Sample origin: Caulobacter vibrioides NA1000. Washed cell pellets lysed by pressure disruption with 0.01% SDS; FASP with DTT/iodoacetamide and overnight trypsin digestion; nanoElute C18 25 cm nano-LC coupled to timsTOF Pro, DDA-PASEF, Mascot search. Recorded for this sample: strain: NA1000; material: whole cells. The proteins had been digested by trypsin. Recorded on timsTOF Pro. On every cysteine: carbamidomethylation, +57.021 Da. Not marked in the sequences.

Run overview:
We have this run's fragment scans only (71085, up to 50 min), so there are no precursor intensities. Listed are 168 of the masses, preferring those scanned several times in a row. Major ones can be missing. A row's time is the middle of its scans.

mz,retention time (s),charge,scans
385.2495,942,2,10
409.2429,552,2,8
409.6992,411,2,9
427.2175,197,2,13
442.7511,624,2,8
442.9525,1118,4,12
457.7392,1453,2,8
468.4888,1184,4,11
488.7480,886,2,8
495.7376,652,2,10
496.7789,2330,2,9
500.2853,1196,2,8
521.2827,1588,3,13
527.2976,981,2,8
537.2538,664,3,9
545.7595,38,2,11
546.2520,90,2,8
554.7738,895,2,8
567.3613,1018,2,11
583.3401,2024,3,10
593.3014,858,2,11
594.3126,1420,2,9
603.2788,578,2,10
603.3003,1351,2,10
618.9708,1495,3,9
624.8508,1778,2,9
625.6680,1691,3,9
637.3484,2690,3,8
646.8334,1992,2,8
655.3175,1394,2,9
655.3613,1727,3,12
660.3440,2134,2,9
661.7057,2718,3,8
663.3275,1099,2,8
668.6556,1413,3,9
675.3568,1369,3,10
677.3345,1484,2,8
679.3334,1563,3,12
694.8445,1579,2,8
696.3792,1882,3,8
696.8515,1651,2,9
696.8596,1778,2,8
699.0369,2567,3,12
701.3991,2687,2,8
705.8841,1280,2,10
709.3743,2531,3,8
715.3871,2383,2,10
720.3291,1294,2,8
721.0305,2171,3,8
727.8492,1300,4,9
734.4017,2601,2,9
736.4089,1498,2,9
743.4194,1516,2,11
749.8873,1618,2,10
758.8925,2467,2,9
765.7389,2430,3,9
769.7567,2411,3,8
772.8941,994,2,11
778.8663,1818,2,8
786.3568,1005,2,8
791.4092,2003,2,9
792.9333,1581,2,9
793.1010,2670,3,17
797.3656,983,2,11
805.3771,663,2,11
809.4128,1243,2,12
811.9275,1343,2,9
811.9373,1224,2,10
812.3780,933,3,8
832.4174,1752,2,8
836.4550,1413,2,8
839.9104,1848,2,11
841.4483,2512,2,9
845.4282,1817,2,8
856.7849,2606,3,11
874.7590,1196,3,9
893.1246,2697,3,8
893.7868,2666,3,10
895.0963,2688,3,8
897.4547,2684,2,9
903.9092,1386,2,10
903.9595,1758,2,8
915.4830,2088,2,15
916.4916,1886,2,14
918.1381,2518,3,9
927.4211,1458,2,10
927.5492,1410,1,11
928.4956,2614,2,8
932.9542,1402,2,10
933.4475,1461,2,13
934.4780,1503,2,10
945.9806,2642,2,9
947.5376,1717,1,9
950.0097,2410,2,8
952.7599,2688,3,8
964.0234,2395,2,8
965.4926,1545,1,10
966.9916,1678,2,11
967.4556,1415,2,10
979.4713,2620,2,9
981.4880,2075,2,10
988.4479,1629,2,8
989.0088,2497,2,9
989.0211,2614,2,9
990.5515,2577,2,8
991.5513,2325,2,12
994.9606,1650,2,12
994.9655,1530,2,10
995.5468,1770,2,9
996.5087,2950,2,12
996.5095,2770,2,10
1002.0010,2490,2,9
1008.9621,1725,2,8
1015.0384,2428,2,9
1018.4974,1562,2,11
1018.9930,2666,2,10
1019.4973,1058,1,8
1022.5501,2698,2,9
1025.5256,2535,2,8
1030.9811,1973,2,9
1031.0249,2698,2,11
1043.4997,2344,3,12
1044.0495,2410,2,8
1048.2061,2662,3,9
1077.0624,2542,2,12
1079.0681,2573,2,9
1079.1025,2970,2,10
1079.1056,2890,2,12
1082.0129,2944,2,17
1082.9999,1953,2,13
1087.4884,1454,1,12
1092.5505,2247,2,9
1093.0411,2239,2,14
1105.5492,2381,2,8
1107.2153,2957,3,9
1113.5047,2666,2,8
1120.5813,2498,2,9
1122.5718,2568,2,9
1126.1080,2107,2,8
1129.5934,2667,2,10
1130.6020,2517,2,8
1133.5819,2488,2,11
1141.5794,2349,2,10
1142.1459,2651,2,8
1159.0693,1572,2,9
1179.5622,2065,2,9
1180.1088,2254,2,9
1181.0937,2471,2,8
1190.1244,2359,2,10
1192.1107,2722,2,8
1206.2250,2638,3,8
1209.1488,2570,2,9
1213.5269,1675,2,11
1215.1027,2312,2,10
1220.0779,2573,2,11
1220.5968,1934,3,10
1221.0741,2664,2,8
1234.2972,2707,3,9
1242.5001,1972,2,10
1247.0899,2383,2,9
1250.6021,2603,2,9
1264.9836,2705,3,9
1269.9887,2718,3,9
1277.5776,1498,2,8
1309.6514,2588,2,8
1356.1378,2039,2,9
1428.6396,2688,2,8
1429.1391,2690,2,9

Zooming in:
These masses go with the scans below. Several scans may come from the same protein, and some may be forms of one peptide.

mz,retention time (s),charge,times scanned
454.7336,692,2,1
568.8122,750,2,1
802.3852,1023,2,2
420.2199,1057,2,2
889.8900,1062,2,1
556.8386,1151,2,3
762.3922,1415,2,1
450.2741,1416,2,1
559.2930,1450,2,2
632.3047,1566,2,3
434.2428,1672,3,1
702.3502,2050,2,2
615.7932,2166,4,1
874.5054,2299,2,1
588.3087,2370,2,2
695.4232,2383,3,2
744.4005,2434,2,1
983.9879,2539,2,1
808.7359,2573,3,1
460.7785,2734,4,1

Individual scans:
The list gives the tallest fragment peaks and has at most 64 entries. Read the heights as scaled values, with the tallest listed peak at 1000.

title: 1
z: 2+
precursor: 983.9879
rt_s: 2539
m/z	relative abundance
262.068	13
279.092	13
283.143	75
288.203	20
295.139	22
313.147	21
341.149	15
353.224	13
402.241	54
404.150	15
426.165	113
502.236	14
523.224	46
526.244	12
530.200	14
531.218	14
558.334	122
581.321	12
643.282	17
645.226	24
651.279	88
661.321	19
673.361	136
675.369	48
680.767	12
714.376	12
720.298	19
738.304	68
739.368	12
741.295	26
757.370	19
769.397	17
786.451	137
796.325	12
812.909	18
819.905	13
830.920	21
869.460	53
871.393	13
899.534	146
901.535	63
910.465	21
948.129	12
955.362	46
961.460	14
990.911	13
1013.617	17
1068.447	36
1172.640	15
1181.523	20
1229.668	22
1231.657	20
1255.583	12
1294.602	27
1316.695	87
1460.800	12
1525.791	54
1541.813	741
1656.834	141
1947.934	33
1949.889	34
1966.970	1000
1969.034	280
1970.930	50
Assignment: FYDPQSGCILLDGVNLR
How sure: 99%
Alternatives: none
Fragment ions: 283.143 [a(2)+], 288.203 [y(2)+], 402.241 [y(3)+], 426.165 [b(3)+], 523.224 [b(4)+], 530.200 [internal PQSGC], 558.334 [y(5)+], 643.282 [internal PQSGCI], 651.279 [b(5)+], 673.361 [y(6)+], 714.376 [y(13)-NH3++], 720.298 [b(6)-H2O+], 738.304 [b(6)+], 786.451 [y(7)+], 819.905 [y(15)-H2O++], 899.534 [y(8)+], 910.465 [y(16)++], 955.362 [b(8)+], 1068.447 [b(9)+], 1172.640 [y(10)+], 1181.523 [b(10)+], 1229.668 [y(11)+], 1294.602 [b(11)+], 1316.695 [y(12)+], 1541.813 [y(14)+], 1656.834 [y(15)+], 1966.970 [parent+]

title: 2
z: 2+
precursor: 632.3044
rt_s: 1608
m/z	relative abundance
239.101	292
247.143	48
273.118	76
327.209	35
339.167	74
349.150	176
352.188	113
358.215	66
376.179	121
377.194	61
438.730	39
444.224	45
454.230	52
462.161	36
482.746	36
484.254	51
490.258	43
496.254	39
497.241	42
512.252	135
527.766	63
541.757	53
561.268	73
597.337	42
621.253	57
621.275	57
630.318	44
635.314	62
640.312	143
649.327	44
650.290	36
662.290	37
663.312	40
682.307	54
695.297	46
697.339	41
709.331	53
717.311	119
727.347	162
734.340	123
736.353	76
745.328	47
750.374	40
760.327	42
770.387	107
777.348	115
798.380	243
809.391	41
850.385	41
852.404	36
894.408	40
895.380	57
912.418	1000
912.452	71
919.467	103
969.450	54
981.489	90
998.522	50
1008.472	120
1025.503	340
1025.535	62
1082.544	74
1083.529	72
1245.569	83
Assignment: no confident match

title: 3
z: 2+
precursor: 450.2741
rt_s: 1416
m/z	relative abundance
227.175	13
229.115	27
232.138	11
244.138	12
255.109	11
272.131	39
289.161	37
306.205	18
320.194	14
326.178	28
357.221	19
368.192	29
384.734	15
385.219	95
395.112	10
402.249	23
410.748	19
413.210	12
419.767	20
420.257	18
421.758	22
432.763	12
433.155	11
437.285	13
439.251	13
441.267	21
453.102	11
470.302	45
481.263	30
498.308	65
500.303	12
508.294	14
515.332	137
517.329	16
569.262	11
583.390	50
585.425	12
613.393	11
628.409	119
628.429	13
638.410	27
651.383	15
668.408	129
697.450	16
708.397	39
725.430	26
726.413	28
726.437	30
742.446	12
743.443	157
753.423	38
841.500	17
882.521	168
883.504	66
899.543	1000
Assignment: RDLILGGR
How sure: 99%
Alternatives: none
Fragment ions: 232.138 [y(2)+], 244.138 [a(2)+], 255.109 [b(2)-NH3+], 272.131 [b(2)+], 289.161 [y(3)+], 357.221 [a(3)+], 368.192 [b(3)-NH3+], 385.219 [b(3)+], 402.249 [y(4)+], 441.267 [parent-H2O++], 498.308 [b(4)+], 515.332 [y(5)+], 628.409 [y(6)+], 651.383 [b(6)-NH3+], 668.408 [b(6)+], 708.397 [b(7)-NH3+], 725.430 [b(7)+], 726.413 [y(7)-NH3+], 743.443 [y(7)+], 899.543 [parent+]

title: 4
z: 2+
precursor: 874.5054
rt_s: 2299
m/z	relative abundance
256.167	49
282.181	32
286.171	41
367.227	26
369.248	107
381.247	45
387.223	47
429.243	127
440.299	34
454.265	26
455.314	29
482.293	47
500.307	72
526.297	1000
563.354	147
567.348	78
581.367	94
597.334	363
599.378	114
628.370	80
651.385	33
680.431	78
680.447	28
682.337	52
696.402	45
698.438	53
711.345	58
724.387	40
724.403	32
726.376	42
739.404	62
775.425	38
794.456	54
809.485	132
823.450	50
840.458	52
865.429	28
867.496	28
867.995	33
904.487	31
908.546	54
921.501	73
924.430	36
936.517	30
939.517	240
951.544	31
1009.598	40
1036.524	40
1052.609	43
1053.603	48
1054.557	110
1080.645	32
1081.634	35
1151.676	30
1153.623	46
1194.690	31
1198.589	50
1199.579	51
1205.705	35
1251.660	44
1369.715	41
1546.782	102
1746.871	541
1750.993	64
Assignment: AALLANNATVLVAPPGAGK
How sure: 99%
Alternatives: none
Fragment ions: 256.167 [b(3)+], 369.248 [b(4)+], 381.247 [internal LVAP], 429.243 [y(5)+], 526.297 [y(6)+], 597.334 [y(7)+], 696.402 [y(8)+], 739.404 [b(8)+], 794.456 [y(17)-H2O++], 809.485 [y(9)+], 840.458 [b(9)+], 908.546 [y(10)+], 921.501 [b(10)-H2O+], 939.517 [b(10)+], 1009.598 [y(11)+], 1052.609 [b(11)+], 1053.603 [b(11)+ iso1], 1080.645 [y(12)+], 1151.676 [b(12)+], 1194.690 [y(13)+], 1205.705 [b(13)-NH3+]

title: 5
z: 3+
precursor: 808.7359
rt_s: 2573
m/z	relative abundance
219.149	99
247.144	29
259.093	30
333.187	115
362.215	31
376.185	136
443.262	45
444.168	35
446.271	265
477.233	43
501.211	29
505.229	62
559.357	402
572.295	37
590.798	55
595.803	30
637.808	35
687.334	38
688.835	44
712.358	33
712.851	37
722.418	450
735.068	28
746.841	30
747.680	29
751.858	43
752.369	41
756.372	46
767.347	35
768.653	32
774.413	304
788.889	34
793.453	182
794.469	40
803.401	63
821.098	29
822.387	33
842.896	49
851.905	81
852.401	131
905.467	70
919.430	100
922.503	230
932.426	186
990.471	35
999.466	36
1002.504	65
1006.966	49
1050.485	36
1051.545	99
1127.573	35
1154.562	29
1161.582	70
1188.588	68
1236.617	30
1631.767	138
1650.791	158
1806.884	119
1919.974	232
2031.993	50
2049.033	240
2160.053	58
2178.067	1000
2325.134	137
Assignment: VFEELRPMWGQEEAYILASR
How sure: 99%
Alternatives: none
Fragment ions: 219.149 [a(2)+], 247.144 [b(2)+], 259.093 [internal EE], 333.187 [y(3)+], 376.185 [b(3)+], 446.271 [y(4)+], 477.233 [a(4)+], 501.211 [internal WGQE], 505.229 [b(4)+], 559.357 [y(5)+], 687.334 [b(11)++], 722.418 [y(6)+], 751.858 [b(12)++], 774.413 [b(6)+], 793.453 [y(7)+], 842.896 [b(14)-H2O++], 851.905 [b(14)++], 852.401 [b(14)++ iso1], 905.467 [y(8)-NH3+], 922.503 [y(8)+], 1002.504 [b(8)+], 1051.545 [y(9)+], 1154.562 [y(19)-NH3++], 1161.582 [y(10)-H2O+], 1188.588 [b(9)+], 1236.617 [y(11)+], 1631.767 [b(13)+], 1650.791 [y(14)+], 1806.884 [y(15)+], 1919.974 [y(16)+], 2031.993 [y(17)-NH3+], 2049.033 [y(17)+], 2160.053 [y(18)-H2O+], 2178.067 [y(18)+], 2325.134 [y(19)+]

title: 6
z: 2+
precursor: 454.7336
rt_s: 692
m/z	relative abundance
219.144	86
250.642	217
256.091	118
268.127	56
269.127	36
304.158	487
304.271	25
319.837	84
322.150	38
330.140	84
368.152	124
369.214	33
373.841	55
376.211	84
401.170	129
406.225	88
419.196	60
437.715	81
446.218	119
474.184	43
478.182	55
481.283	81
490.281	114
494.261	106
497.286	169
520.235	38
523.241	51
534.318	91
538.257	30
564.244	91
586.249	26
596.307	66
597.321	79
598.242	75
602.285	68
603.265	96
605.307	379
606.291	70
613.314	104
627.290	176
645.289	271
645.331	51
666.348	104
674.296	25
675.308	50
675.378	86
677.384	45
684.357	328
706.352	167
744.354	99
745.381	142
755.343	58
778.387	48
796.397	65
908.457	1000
Assignment: not identified

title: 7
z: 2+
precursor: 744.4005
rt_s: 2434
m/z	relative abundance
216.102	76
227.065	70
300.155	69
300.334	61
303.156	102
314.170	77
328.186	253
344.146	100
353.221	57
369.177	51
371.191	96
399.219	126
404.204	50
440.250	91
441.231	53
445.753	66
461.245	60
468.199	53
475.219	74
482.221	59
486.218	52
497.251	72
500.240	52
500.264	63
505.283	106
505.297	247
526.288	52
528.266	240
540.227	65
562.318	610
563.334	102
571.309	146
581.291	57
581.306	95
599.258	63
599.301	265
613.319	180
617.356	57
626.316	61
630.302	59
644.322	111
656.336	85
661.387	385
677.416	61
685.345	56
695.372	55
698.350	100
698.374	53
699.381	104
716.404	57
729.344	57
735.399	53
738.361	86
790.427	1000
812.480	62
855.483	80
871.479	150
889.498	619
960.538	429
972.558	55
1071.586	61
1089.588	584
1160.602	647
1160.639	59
Assignment: DVLAEAVEVGGSTLK
How sure: 99%
Alternatives: none
Fragment ions: 300.155 [internal EAV], 314.170 [internal LAE], 328.186 [b(3)+], 371.191 [internal AEAV], 399.219 [b(4)+], 505.297 [y(5)+], 528.266 [b(5)+], 562.318 [y(6)+], 571.309 [a(6)+], 581.291 [b(6)-H2O+], 599.301 [b(6)+], 661.387 [y(7)+], 698.374 [b(7)+], 735.399 [parent-H2O++], 790.427 [y(8)+], 871.479 [y(9)-H2O+], 889.498 [y(9)+], 960.538 [y(10)+], 1071.586 [y(11)-H2O+], 1089.588 [y(11)+], 1160.602 [y(12)+]

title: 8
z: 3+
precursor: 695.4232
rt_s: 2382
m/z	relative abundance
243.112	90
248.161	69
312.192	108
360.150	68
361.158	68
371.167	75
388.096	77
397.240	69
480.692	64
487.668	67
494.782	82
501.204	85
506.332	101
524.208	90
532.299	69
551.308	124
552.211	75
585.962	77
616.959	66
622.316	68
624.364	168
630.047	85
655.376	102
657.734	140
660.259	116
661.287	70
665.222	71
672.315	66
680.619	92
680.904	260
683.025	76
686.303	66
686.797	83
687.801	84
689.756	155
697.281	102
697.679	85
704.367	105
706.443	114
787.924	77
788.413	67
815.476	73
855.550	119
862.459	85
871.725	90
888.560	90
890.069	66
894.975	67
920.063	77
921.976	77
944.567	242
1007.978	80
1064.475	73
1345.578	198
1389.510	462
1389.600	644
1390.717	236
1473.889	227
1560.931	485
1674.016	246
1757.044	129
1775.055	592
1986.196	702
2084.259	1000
Assignment: VPLTLSLLSPAHRPIQITK
How sure: 99%
Alternatives: none
Fragment ions: 248.161 [y(2)+], 312.192 [internal PLT], 506.332 [b(5)-H2O+], 624.364 [y(11)++], 630.047 [y(17)+++], 680.904 [y(12)++], 689.756 [parent-NH3+++], 706.443 [b(7)-H2O+], 855.550 [y(7)+], 944.567 [y(17)++], 1473.889 [y(13)+], 1560.931 [y(14)+], 1674.016 [y(15)+], 1757.044 [y(16)-H2O+], 1775.055 [y(16)+], 2084.259 [parent+]

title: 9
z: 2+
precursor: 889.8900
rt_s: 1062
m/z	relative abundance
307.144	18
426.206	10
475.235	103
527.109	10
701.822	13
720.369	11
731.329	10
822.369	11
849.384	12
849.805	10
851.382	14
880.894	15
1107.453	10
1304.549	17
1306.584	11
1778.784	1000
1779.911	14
Assignment: VYDREGEPCPTPACK
How sure: 60%
Alternatives: none
Fragment ions: 307.144 [y(2)+], 475.235 [y(4)+], 849.384 [b(7)+], 880.894 [parent-H2O++], 1304.549 [b(11)+], 1778.784 [parent+]

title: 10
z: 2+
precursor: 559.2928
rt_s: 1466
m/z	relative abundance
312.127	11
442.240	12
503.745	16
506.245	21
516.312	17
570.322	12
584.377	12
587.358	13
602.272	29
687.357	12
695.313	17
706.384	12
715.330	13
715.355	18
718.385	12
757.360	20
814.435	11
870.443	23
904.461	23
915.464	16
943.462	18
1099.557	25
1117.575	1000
Assignment: GRDAMALVER
How sure: 90%
Alternatives: none
Fragment ions: 312.127 [b(3)-NH3+], 516.312 [y(4)+], 570.322 [y(5)-NH3+], 587.358 [y(5)+], 602.272 [b(6)+], 687.357 [a(7)+], 715.355 [b(7)+], 718.385 [y(6)+], 814.435 [b(8)+], 904.461 [y(8)+], 943.462 [b(9)+], 1117.575 [parent+]

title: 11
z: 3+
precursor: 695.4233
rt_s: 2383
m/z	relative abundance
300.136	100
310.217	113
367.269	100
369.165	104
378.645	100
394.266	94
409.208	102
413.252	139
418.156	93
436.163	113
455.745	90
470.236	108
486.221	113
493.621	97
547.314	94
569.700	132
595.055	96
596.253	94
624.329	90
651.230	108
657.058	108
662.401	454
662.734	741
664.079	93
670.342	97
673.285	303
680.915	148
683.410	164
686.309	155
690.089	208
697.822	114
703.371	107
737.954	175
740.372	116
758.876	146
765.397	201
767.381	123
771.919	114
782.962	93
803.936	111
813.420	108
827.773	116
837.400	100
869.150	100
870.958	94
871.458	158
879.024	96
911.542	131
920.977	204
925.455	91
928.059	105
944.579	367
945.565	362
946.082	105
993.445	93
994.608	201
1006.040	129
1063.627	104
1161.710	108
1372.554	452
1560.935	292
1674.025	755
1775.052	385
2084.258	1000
The same precursor as scan 8 and at about the same time. Recurring here: that scan's y(12)++, y(14)+, y(15)+, y(16)+ and y(17)++.
Assignment: VPLTLSLLSPAHRPIQITK
How sure: 90%
Alternatives: none
Fragment ions: 310.217 [b(3)+], 680.915 [y(12)++], 879.024 [y(16)-H2O++], 944.579 [y(17)++], 1063.627 [y(9)+], 1560.935 [y(14)+], 1674.025 [y(15)+], 1775.052 [y(16)+]

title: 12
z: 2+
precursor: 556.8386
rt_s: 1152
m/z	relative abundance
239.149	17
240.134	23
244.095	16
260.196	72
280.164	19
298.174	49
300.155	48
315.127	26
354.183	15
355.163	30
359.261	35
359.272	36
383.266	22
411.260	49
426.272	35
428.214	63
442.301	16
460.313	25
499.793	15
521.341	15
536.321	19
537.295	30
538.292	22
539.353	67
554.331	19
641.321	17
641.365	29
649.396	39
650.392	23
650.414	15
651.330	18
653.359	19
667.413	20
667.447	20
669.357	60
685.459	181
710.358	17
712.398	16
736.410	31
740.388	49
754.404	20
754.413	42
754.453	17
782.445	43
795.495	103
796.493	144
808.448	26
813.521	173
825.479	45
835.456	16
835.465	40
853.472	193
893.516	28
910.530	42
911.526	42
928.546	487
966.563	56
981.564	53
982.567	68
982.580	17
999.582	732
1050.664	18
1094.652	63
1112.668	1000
Assignment: IADQKPTVLK
How sure: 99%
Alternatives: none
Fragment ions: 260.196 [y(2)+], 280.164 [internal PTV-H2O], 298.174 [internal PTV], 300.155 [b(3)+], 315.127 [internal ADQ], 359.261 [y(3)+], 411.260 [internal PTVL], 426.272 [internal KPTV], 428.214 [b(4)+], 442.301 [y(4)-H2O+], 460.313 [y(4)+], 538.292 [b(5)-H2O+], 539.353 [y(5)-H2O+], 653.359 [b(6)+], 667.447 [y(6)-H2O+], 685.459 [y(6)+], 754.413 [b(7)+], 796.493 [y(7)-NH3+], 813.521 [y(7)+], 825.479 [a(8)+], 835.465 [b(8)-H2O+], 853.472 [b(8)+], 910.530 [y(8)-H2O+], 911.526 [y(8)-NH3+], 928.546 [y(8)+], 966.563 [b(9)+], 981.564 [y(9)-H2O+], 982.567 [y(9)-NH3+], 999.582 [y(9)+], 1112.668 [parent+]

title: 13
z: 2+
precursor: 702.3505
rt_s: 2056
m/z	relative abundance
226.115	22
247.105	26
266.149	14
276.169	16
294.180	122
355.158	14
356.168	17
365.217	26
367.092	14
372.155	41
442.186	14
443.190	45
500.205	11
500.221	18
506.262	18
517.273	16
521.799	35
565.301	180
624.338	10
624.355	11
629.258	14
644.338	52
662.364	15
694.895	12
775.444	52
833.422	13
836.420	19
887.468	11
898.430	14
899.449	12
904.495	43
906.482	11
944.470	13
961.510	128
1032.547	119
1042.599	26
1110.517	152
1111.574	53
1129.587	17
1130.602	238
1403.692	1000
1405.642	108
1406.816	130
Assignment: (pyro)-QYPAGEIRPDFK
How sure: 99%
Alternatives: none
Fragment ions: 247.105 [a(2)+], 276.169 [y(2)-H2O+], 294.180 [y(2)+], 355.158 [internal PAGE], 372.155 [b(3)+], 443.190 [b(4)+], 500.221 [b(5)+], 506.262 [y(4)+], 565.301 [y(10)++], 629.258 [b(6)+], 662.364 [y(5)+], 775.444 [y(6)+], 887.468 [y(7)-NH3+], 898.430 [b(8)+], 904.495 [y(7)+], 944.470 [y(8)-NH3+], 961.510 [y(8)+], 1032.547 [y(9)+], 1110.517 [b(10)+], 1111.574 [y(10)-H2O+], 1129.587 [y(10)+], 1403.692 [parent+]

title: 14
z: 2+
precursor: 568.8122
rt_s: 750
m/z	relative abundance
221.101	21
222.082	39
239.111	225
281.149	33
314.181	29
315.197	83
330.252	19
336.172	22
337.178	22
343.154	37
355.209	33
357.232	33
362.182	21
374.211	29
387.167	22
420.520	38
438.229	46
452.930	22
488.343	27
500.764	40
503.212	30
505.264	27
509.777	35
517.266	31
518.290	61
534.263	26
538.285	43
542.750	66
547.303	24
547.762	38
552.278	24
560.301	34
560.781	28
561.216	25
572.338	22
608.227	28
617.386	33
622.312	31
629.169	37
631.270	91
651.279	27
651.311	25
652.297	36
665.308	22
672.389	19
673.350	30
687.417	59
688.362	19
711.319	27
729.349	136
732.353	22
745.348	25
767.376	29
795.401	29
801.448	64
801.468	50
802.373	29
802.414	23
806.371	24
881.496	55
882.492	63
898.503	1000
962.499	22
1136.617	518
Assignment: THPNAEIAKR
How sure: 99%
Alternatives: none
Fragment ions: 221.101 [b(2)-H2O+], 239.111 [b(2)+], 336.172 [b(3)+], 509.777 [y(9)-NH3++], 518.290 [y(9)++], 560.301 [parent-NH3++], 687.417 [y(6)+], 745.348 [b(7)-H2O+], 801.448 [y(7)+], 881.496 [y(8)-NH3+], 898.503 [y(8)+], 962.499 [b(9)+], 1136.617 [parent+]

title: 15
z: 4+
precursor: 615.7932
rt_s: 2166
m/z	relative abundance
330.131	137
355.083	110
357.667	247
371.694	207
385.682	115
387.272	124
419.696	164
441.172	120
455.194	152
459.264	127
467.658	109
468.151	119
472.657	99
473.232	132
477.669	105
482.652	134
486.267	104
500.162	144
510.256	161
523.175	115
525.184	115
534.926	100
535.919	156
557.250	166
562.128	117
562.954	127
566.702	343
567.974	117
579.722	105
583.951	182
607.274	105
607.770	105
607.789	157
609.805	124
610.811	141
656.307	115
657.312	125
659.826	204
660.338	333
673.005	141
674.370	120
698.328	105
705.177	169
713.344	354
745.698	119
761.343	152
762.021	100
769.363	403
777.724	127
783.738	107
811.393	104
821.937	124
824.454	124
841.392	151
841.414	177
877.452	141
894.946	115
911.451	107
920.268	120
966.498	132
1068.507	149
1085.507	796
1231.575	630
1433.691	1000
Assignment: MRPGDVGGAWDTASLDEELRER
How sure: 90%
Alternatives: none
Fragment ions: 385.682 [b(8)++], 557.250 [b(5)+], 656.307 [b(6)+], 659.826 [y(11)++], 713.344 [b(7)+], 841.392 [b(9)+], 1433.691 [y(12)+]

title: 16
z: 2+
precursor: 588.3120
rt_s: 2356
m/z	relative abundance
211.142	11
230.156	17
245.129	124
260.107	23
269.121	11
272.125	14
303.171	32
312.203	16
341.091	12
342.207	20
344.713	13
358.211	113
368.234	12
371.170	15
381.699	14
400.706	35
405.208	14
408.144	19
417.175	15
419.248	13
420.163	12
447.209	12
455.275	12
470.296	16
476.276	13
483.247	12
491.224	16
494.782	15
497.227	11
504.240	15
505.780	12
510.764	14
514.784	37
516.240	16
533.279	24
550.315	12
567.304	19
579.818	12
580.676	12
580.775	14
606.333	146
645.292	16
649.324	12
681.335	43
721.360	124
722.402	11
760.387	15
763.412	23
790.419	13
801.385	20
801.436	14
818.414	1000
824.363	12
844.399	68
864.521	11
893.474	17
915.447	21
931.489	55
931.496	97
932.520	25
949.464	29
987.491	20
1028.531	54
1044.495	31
Assignment: FPLPDGFVQR
How sure: 99%
Alternatives: none
Fragment ions: 211.142 [internal PL], 245.129 [b(2)+], 358.211 [b(3)+], 400.706 [y(7)-H2O++], 417.175 [internal PDGF], 516.240 [internal PDGFV], 606.333 [y(5)+], 721.360 [y(6)+], 801.385 [y(7)-NH3+], 818.414 [y(7)+], 931.496 [y(8)+]

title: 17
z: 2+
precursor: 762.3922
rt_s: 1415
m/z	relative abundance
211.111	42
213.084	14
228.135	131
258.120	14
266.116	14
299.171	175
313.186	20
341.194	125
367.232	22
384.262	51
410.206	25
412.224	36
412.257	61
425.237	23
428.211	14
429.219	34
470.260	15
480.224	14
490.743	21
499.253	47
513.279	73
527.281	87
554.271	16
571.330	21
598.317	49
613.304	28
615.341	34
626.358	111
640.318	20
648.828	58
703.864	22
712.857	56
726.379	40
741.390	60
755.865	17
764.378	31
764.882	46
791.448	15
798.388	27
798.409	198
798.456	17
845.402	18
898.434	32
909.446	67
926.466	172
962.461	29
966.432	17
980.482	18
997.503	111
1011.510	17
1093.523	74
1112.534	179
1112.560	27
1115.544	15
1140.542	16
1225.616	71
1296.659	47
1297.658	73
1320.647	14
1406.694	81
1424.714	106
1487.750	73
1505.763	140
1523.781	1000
Assignment: VQALDAQGDLTAHGK
How sure: 99%
Alternatives: none
Fragment ions: 211.111 [b(2)-NH3+], 228.135 [b(2)+], 299.171 [b(3)+], 313.186 [internal QAL], 341.194 [y(3)+], 384.262 [a(4)+], 412.224 [y(4)+], 412.257 [b(4)+], 428.211 [internal QALD], 490.743 [y(10)-NH3++], 499.253 [y(10)++], 513.279 [y(5)+], 527.281 [b(5)+], 598.317 [b(6)+], 613.304 [y(12)++], 626.358 [y(6)+], 640.318 [y(13)-NH3++], 648.828 [y(13)++], 703.864 [y(14)-H2O++], 712.857 [y(14)++], 726.379 [b(7)+], 741.390 [y(7)+], 798.409 [y(8)+], 898.434 [b(9)+], 909.446 [y(9)-NH3+], 926.466 [y(9)+], 980.482 [y(10)-NH3+], 997.503 [y(10)+], 1011.510 [b(10)+], 1112.534 [y(11)+], 1112.560 [b(11)+], 1225.616 [y(12)+], 1296.659 [y(13)+], 1297.658 [y(13)+ iso1], 1320.647 [b(13)+], 1406.694 [y(14)-H2O+], 1424.714 [y(14)+], 1523.781 [parent+]

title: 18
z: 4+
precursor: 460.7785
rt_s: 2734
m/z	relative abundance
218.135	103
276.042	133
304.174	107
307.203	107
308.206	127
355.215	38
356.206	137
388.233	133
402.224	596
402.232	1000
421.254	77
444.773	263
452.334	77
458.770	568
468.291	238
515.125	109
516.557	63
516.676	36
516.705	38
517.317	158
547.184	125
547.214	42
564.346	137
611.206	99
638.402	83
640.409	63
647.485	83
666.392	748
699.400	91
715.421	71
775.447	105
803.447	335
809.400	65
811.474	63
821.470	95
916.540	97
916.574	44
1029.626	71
Assignment: DIRPLAHLLPFVIAHK
How sure: 90%
Alternatives: none
Fragment ions: 355.215 [y(3)+], 402.232 [b(7)++], 421.254 [internal VIAH], 458.770 [b(8)++], 468.291 [y(4)+], 666.392 [b(6)+], 803.447 [b(7)+], 811.474 [y(7)+], 916.540 [b(8)+], 1029.626 [b(9)+]

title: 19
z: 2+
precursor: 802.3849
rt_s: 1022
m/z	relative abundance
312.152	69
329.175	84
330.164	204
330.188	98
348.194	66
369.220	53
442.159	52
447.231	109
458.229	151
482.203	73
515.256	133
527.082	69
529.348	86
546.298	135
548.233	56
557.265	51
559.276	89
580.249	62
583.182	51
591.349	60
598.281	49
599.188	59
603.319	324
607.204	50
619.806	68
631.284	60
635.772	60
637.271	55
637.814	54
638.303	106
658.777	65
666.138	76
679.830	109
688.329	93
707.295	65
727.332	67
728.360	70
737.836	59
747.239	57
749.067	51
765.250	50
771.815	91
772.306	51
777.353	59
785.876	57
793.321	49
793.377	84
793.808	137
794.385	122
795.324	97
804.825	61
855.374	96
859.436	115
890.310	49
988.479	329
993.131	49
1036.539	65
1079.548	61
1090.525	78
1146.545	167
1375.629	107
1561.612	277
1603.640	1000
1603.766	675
Assignment: IDTQGTEQQGVNASR
How sure: 99%
Alternatives: none
Fragment ions: 312.152 [b(3)-H2O+], 330.164 [b(3)+], 447.231 [y(4)+], 458.229 [b(4)+], 546.298 [y(5)+], 598.281 [b(6)-H2O+], 603.319 [y(6)+], 637.814 [y(12)++], 688.329 [y(13)++], 727.332 [b(7)-H2O+], 793.377 [parent-H2O++], 855.374 [b(8)-H2O+], 859.436 [y(8)+], 988.479 [y(9)+], 1146.545 [y(11)+], 1603.766 [parent+]

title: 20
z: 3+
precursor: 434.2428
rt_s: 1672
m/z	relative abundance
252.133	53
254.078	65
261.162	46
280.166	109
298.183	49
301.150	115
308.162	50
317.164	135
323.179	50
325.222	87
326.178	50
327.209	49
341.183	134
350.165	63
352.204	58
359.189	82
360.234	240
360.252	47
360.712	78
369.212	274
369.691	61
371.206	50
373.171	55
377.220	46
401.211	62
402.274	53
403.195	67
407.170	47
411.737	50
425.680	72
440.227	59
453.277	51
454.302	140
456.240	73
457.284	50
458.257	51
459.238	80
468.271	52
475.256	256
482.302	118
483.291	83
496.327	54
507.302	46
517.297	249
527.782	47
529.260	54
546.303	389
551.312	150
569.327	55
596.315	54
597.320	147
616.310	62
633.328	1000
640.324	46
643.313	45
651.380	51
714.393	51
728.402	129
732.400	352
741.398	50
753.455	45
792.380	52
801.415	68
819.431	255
Assignment: PISALSVSADGKR
How sure: 99%
Alternatives: none
Fragment ions: 280.166 [b(3)-H2O+], 301.150 [internal DGK], 308.162 [y(6)-H2O++], 317.164 [y(6)++], 359.189 [internal SALS], 360.234 [y(3)+], 369.212 [b(4)+], 373.171 [internal VSAD], 401.211 [y(8)-H2O++], 454.302 [a(5)+], 458.257 [y(9)-NH3++], 475.256 [y(4)+], 482.302 [b(5)+], 546.303 [y(5)+], 551.312 [b(6)-H2O+], 569.327 [b(6)+], 616.310 [y(6)-NH3+], 633.328 [y(6)+], 714.393 [y(7)-H2O+], 732.400 [y(7)+], 801.415 [y(8)-H2O+], 819.431 [y(8)+]

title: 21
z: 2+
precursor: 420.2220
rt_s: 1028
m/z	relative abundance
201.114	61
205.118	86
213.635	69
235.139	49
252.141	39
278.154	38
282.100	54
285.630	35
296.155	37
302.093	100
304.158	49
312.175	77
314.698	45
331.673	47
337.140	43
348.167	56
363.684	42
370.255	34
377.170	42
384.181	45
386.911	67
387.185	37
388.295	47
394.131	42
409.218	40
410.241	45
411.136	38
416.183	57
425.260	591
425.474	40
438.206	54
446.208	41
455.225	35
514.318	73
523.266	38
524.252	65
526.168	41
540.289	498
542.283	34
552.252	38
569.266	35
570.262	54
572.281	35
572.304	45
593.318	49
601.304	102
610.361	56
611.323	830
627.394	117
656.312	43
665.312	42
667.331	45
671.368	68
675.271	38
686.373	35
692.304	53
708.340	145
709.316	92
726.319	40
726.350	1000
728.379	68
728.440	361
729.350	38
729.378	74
Assignment: LDADLHR
How sure: 99%
Alternatives: none
Fragment ions: 312.175 [y(2)+], 363.684 [y(6)++], 425.260 [y(3)+], 523.266 [y(4)-NH3+], 540.289 [y(4)+], 593.318 [y(5)-H2O+], 611.323 [y(5)+], 665.312 [b(6)+], 708.340 [y(6)-H2O+], 709.316 [y(6)-NH3+], 726.350 [y(6)+]

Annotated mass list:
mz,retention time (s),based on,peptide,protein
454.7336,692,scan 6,unknown,-
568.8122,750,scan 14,THPNAEIAKR,Conserved hypothetical membrane protein (A0A0H3CDJ6)
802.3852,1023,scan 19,IDTQGTEQQGVNASR,TonB-dependent receptor (A0A0H3C662)
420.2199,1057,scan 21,LDADLHR,kefB
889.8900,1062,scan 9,VYDREGEPCPTPACK (uncertain),"mutM, if the peptide is right"
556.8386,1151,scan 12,IADQKPTVLK,Vegetatible incompatibility protein HET-E-1 (A0A0H3C517)
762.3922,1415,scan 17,VQALDAQGDLTAHGK,ATP-dependent helicase hrpB (A0A0H3C8Z1)
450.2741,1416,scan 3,RDLILGGR,Conserved hypothetical membrane protein (A0A0H3CDJ6)
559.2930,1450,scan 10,GRDAMALVER,ATP-dependent helicase hrpB (A0A0H3C8Z1)
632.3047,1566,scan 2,unknown,-
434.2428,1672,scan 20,PISALSVSADGKR,Vegetatible incompatibility protein HET-E-1 (A0A0H3C517)
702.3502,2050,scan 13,(pyro)-QYPAGEIRPDFK,Conserved hypothetical membrane protein (A0A0H3CDJ6)
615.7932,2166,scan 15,MRPGDVGGAWDTASLDEELRER,kefB
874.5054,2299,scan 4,AALLANNATVLVAPPGAGK,ATP-dependent helicase hrpB (A0A0H3C8Z1)
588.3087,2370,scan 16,FPLPDGFVQR,mutM
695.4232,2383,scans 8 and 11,VPLTLSLLSPAHRPIQITK,ATP-dependent helicase hrpB (A0A0H3C8Z1)
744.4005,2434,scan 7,DVLAEAVEVGGSTLK,mutM
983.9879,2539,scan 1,FYDPQSGCILLDGVNLR,"Multidrug/protein/lipid ABC transporter family, ATP-binding and permease protein (A0A0H3CD50)"
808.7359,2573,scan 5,VFEELRPMWGQEEAYILASR,kefB
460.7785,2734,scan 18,DIRPLAHLLPFVIAHK,"Multidrug/protein/lipid ABC transporter family, ATP-binding and permease protein (A0A0H3CD50)"

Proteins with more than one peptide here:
- Scans 1 and 18: 2 peptides of Multidrug/protein/lipid ABC transporter family, ATP-binding and permease protein (CCNA_03383, A0A0H3CD50). These scans cover residues 38-53 and 425-441 of its 617 residues.
- Scans 3, 13 and 14: 3 peptides of Conserved hypothetical membrane protein (CCNA_03532, A0A0H3CDJ6). These scans cover residues 422-431, 442-453 and 555-562 of its 582 residues.
- Scans 4, 8, 10, 11 and 17: 4 peptides of ATP-dependent helicase hrpB (CCNA_01243, A0A0H3C8Z1). These scans cover residues 23-41, 406-420, 481-490 and 761-779 of its 823 residues.
- Scans 5, 15 and 21: 3 peptides of Glutathione-regulated potassium-efflux system protein kefB (kefB, A0A0H3C409). These scans cover residues 569-588 and 598-626 of its 633 residues.
- Scans 7 and 16: 2 peptides of Formamidopyrimidine-DNA glycosylase (mutM, B8GVY4). These scans cover residues 35-44 and 220-234 of its 287 residues. Scan 9 may belong here too.
- Scans 12 and 20: 2 peptides of Vegetatible incompatibility protein HET-E-1 (CCNA_00326, A0A0H3C517). These scans cover residues 162-171 and 305-317 of its 343 residues.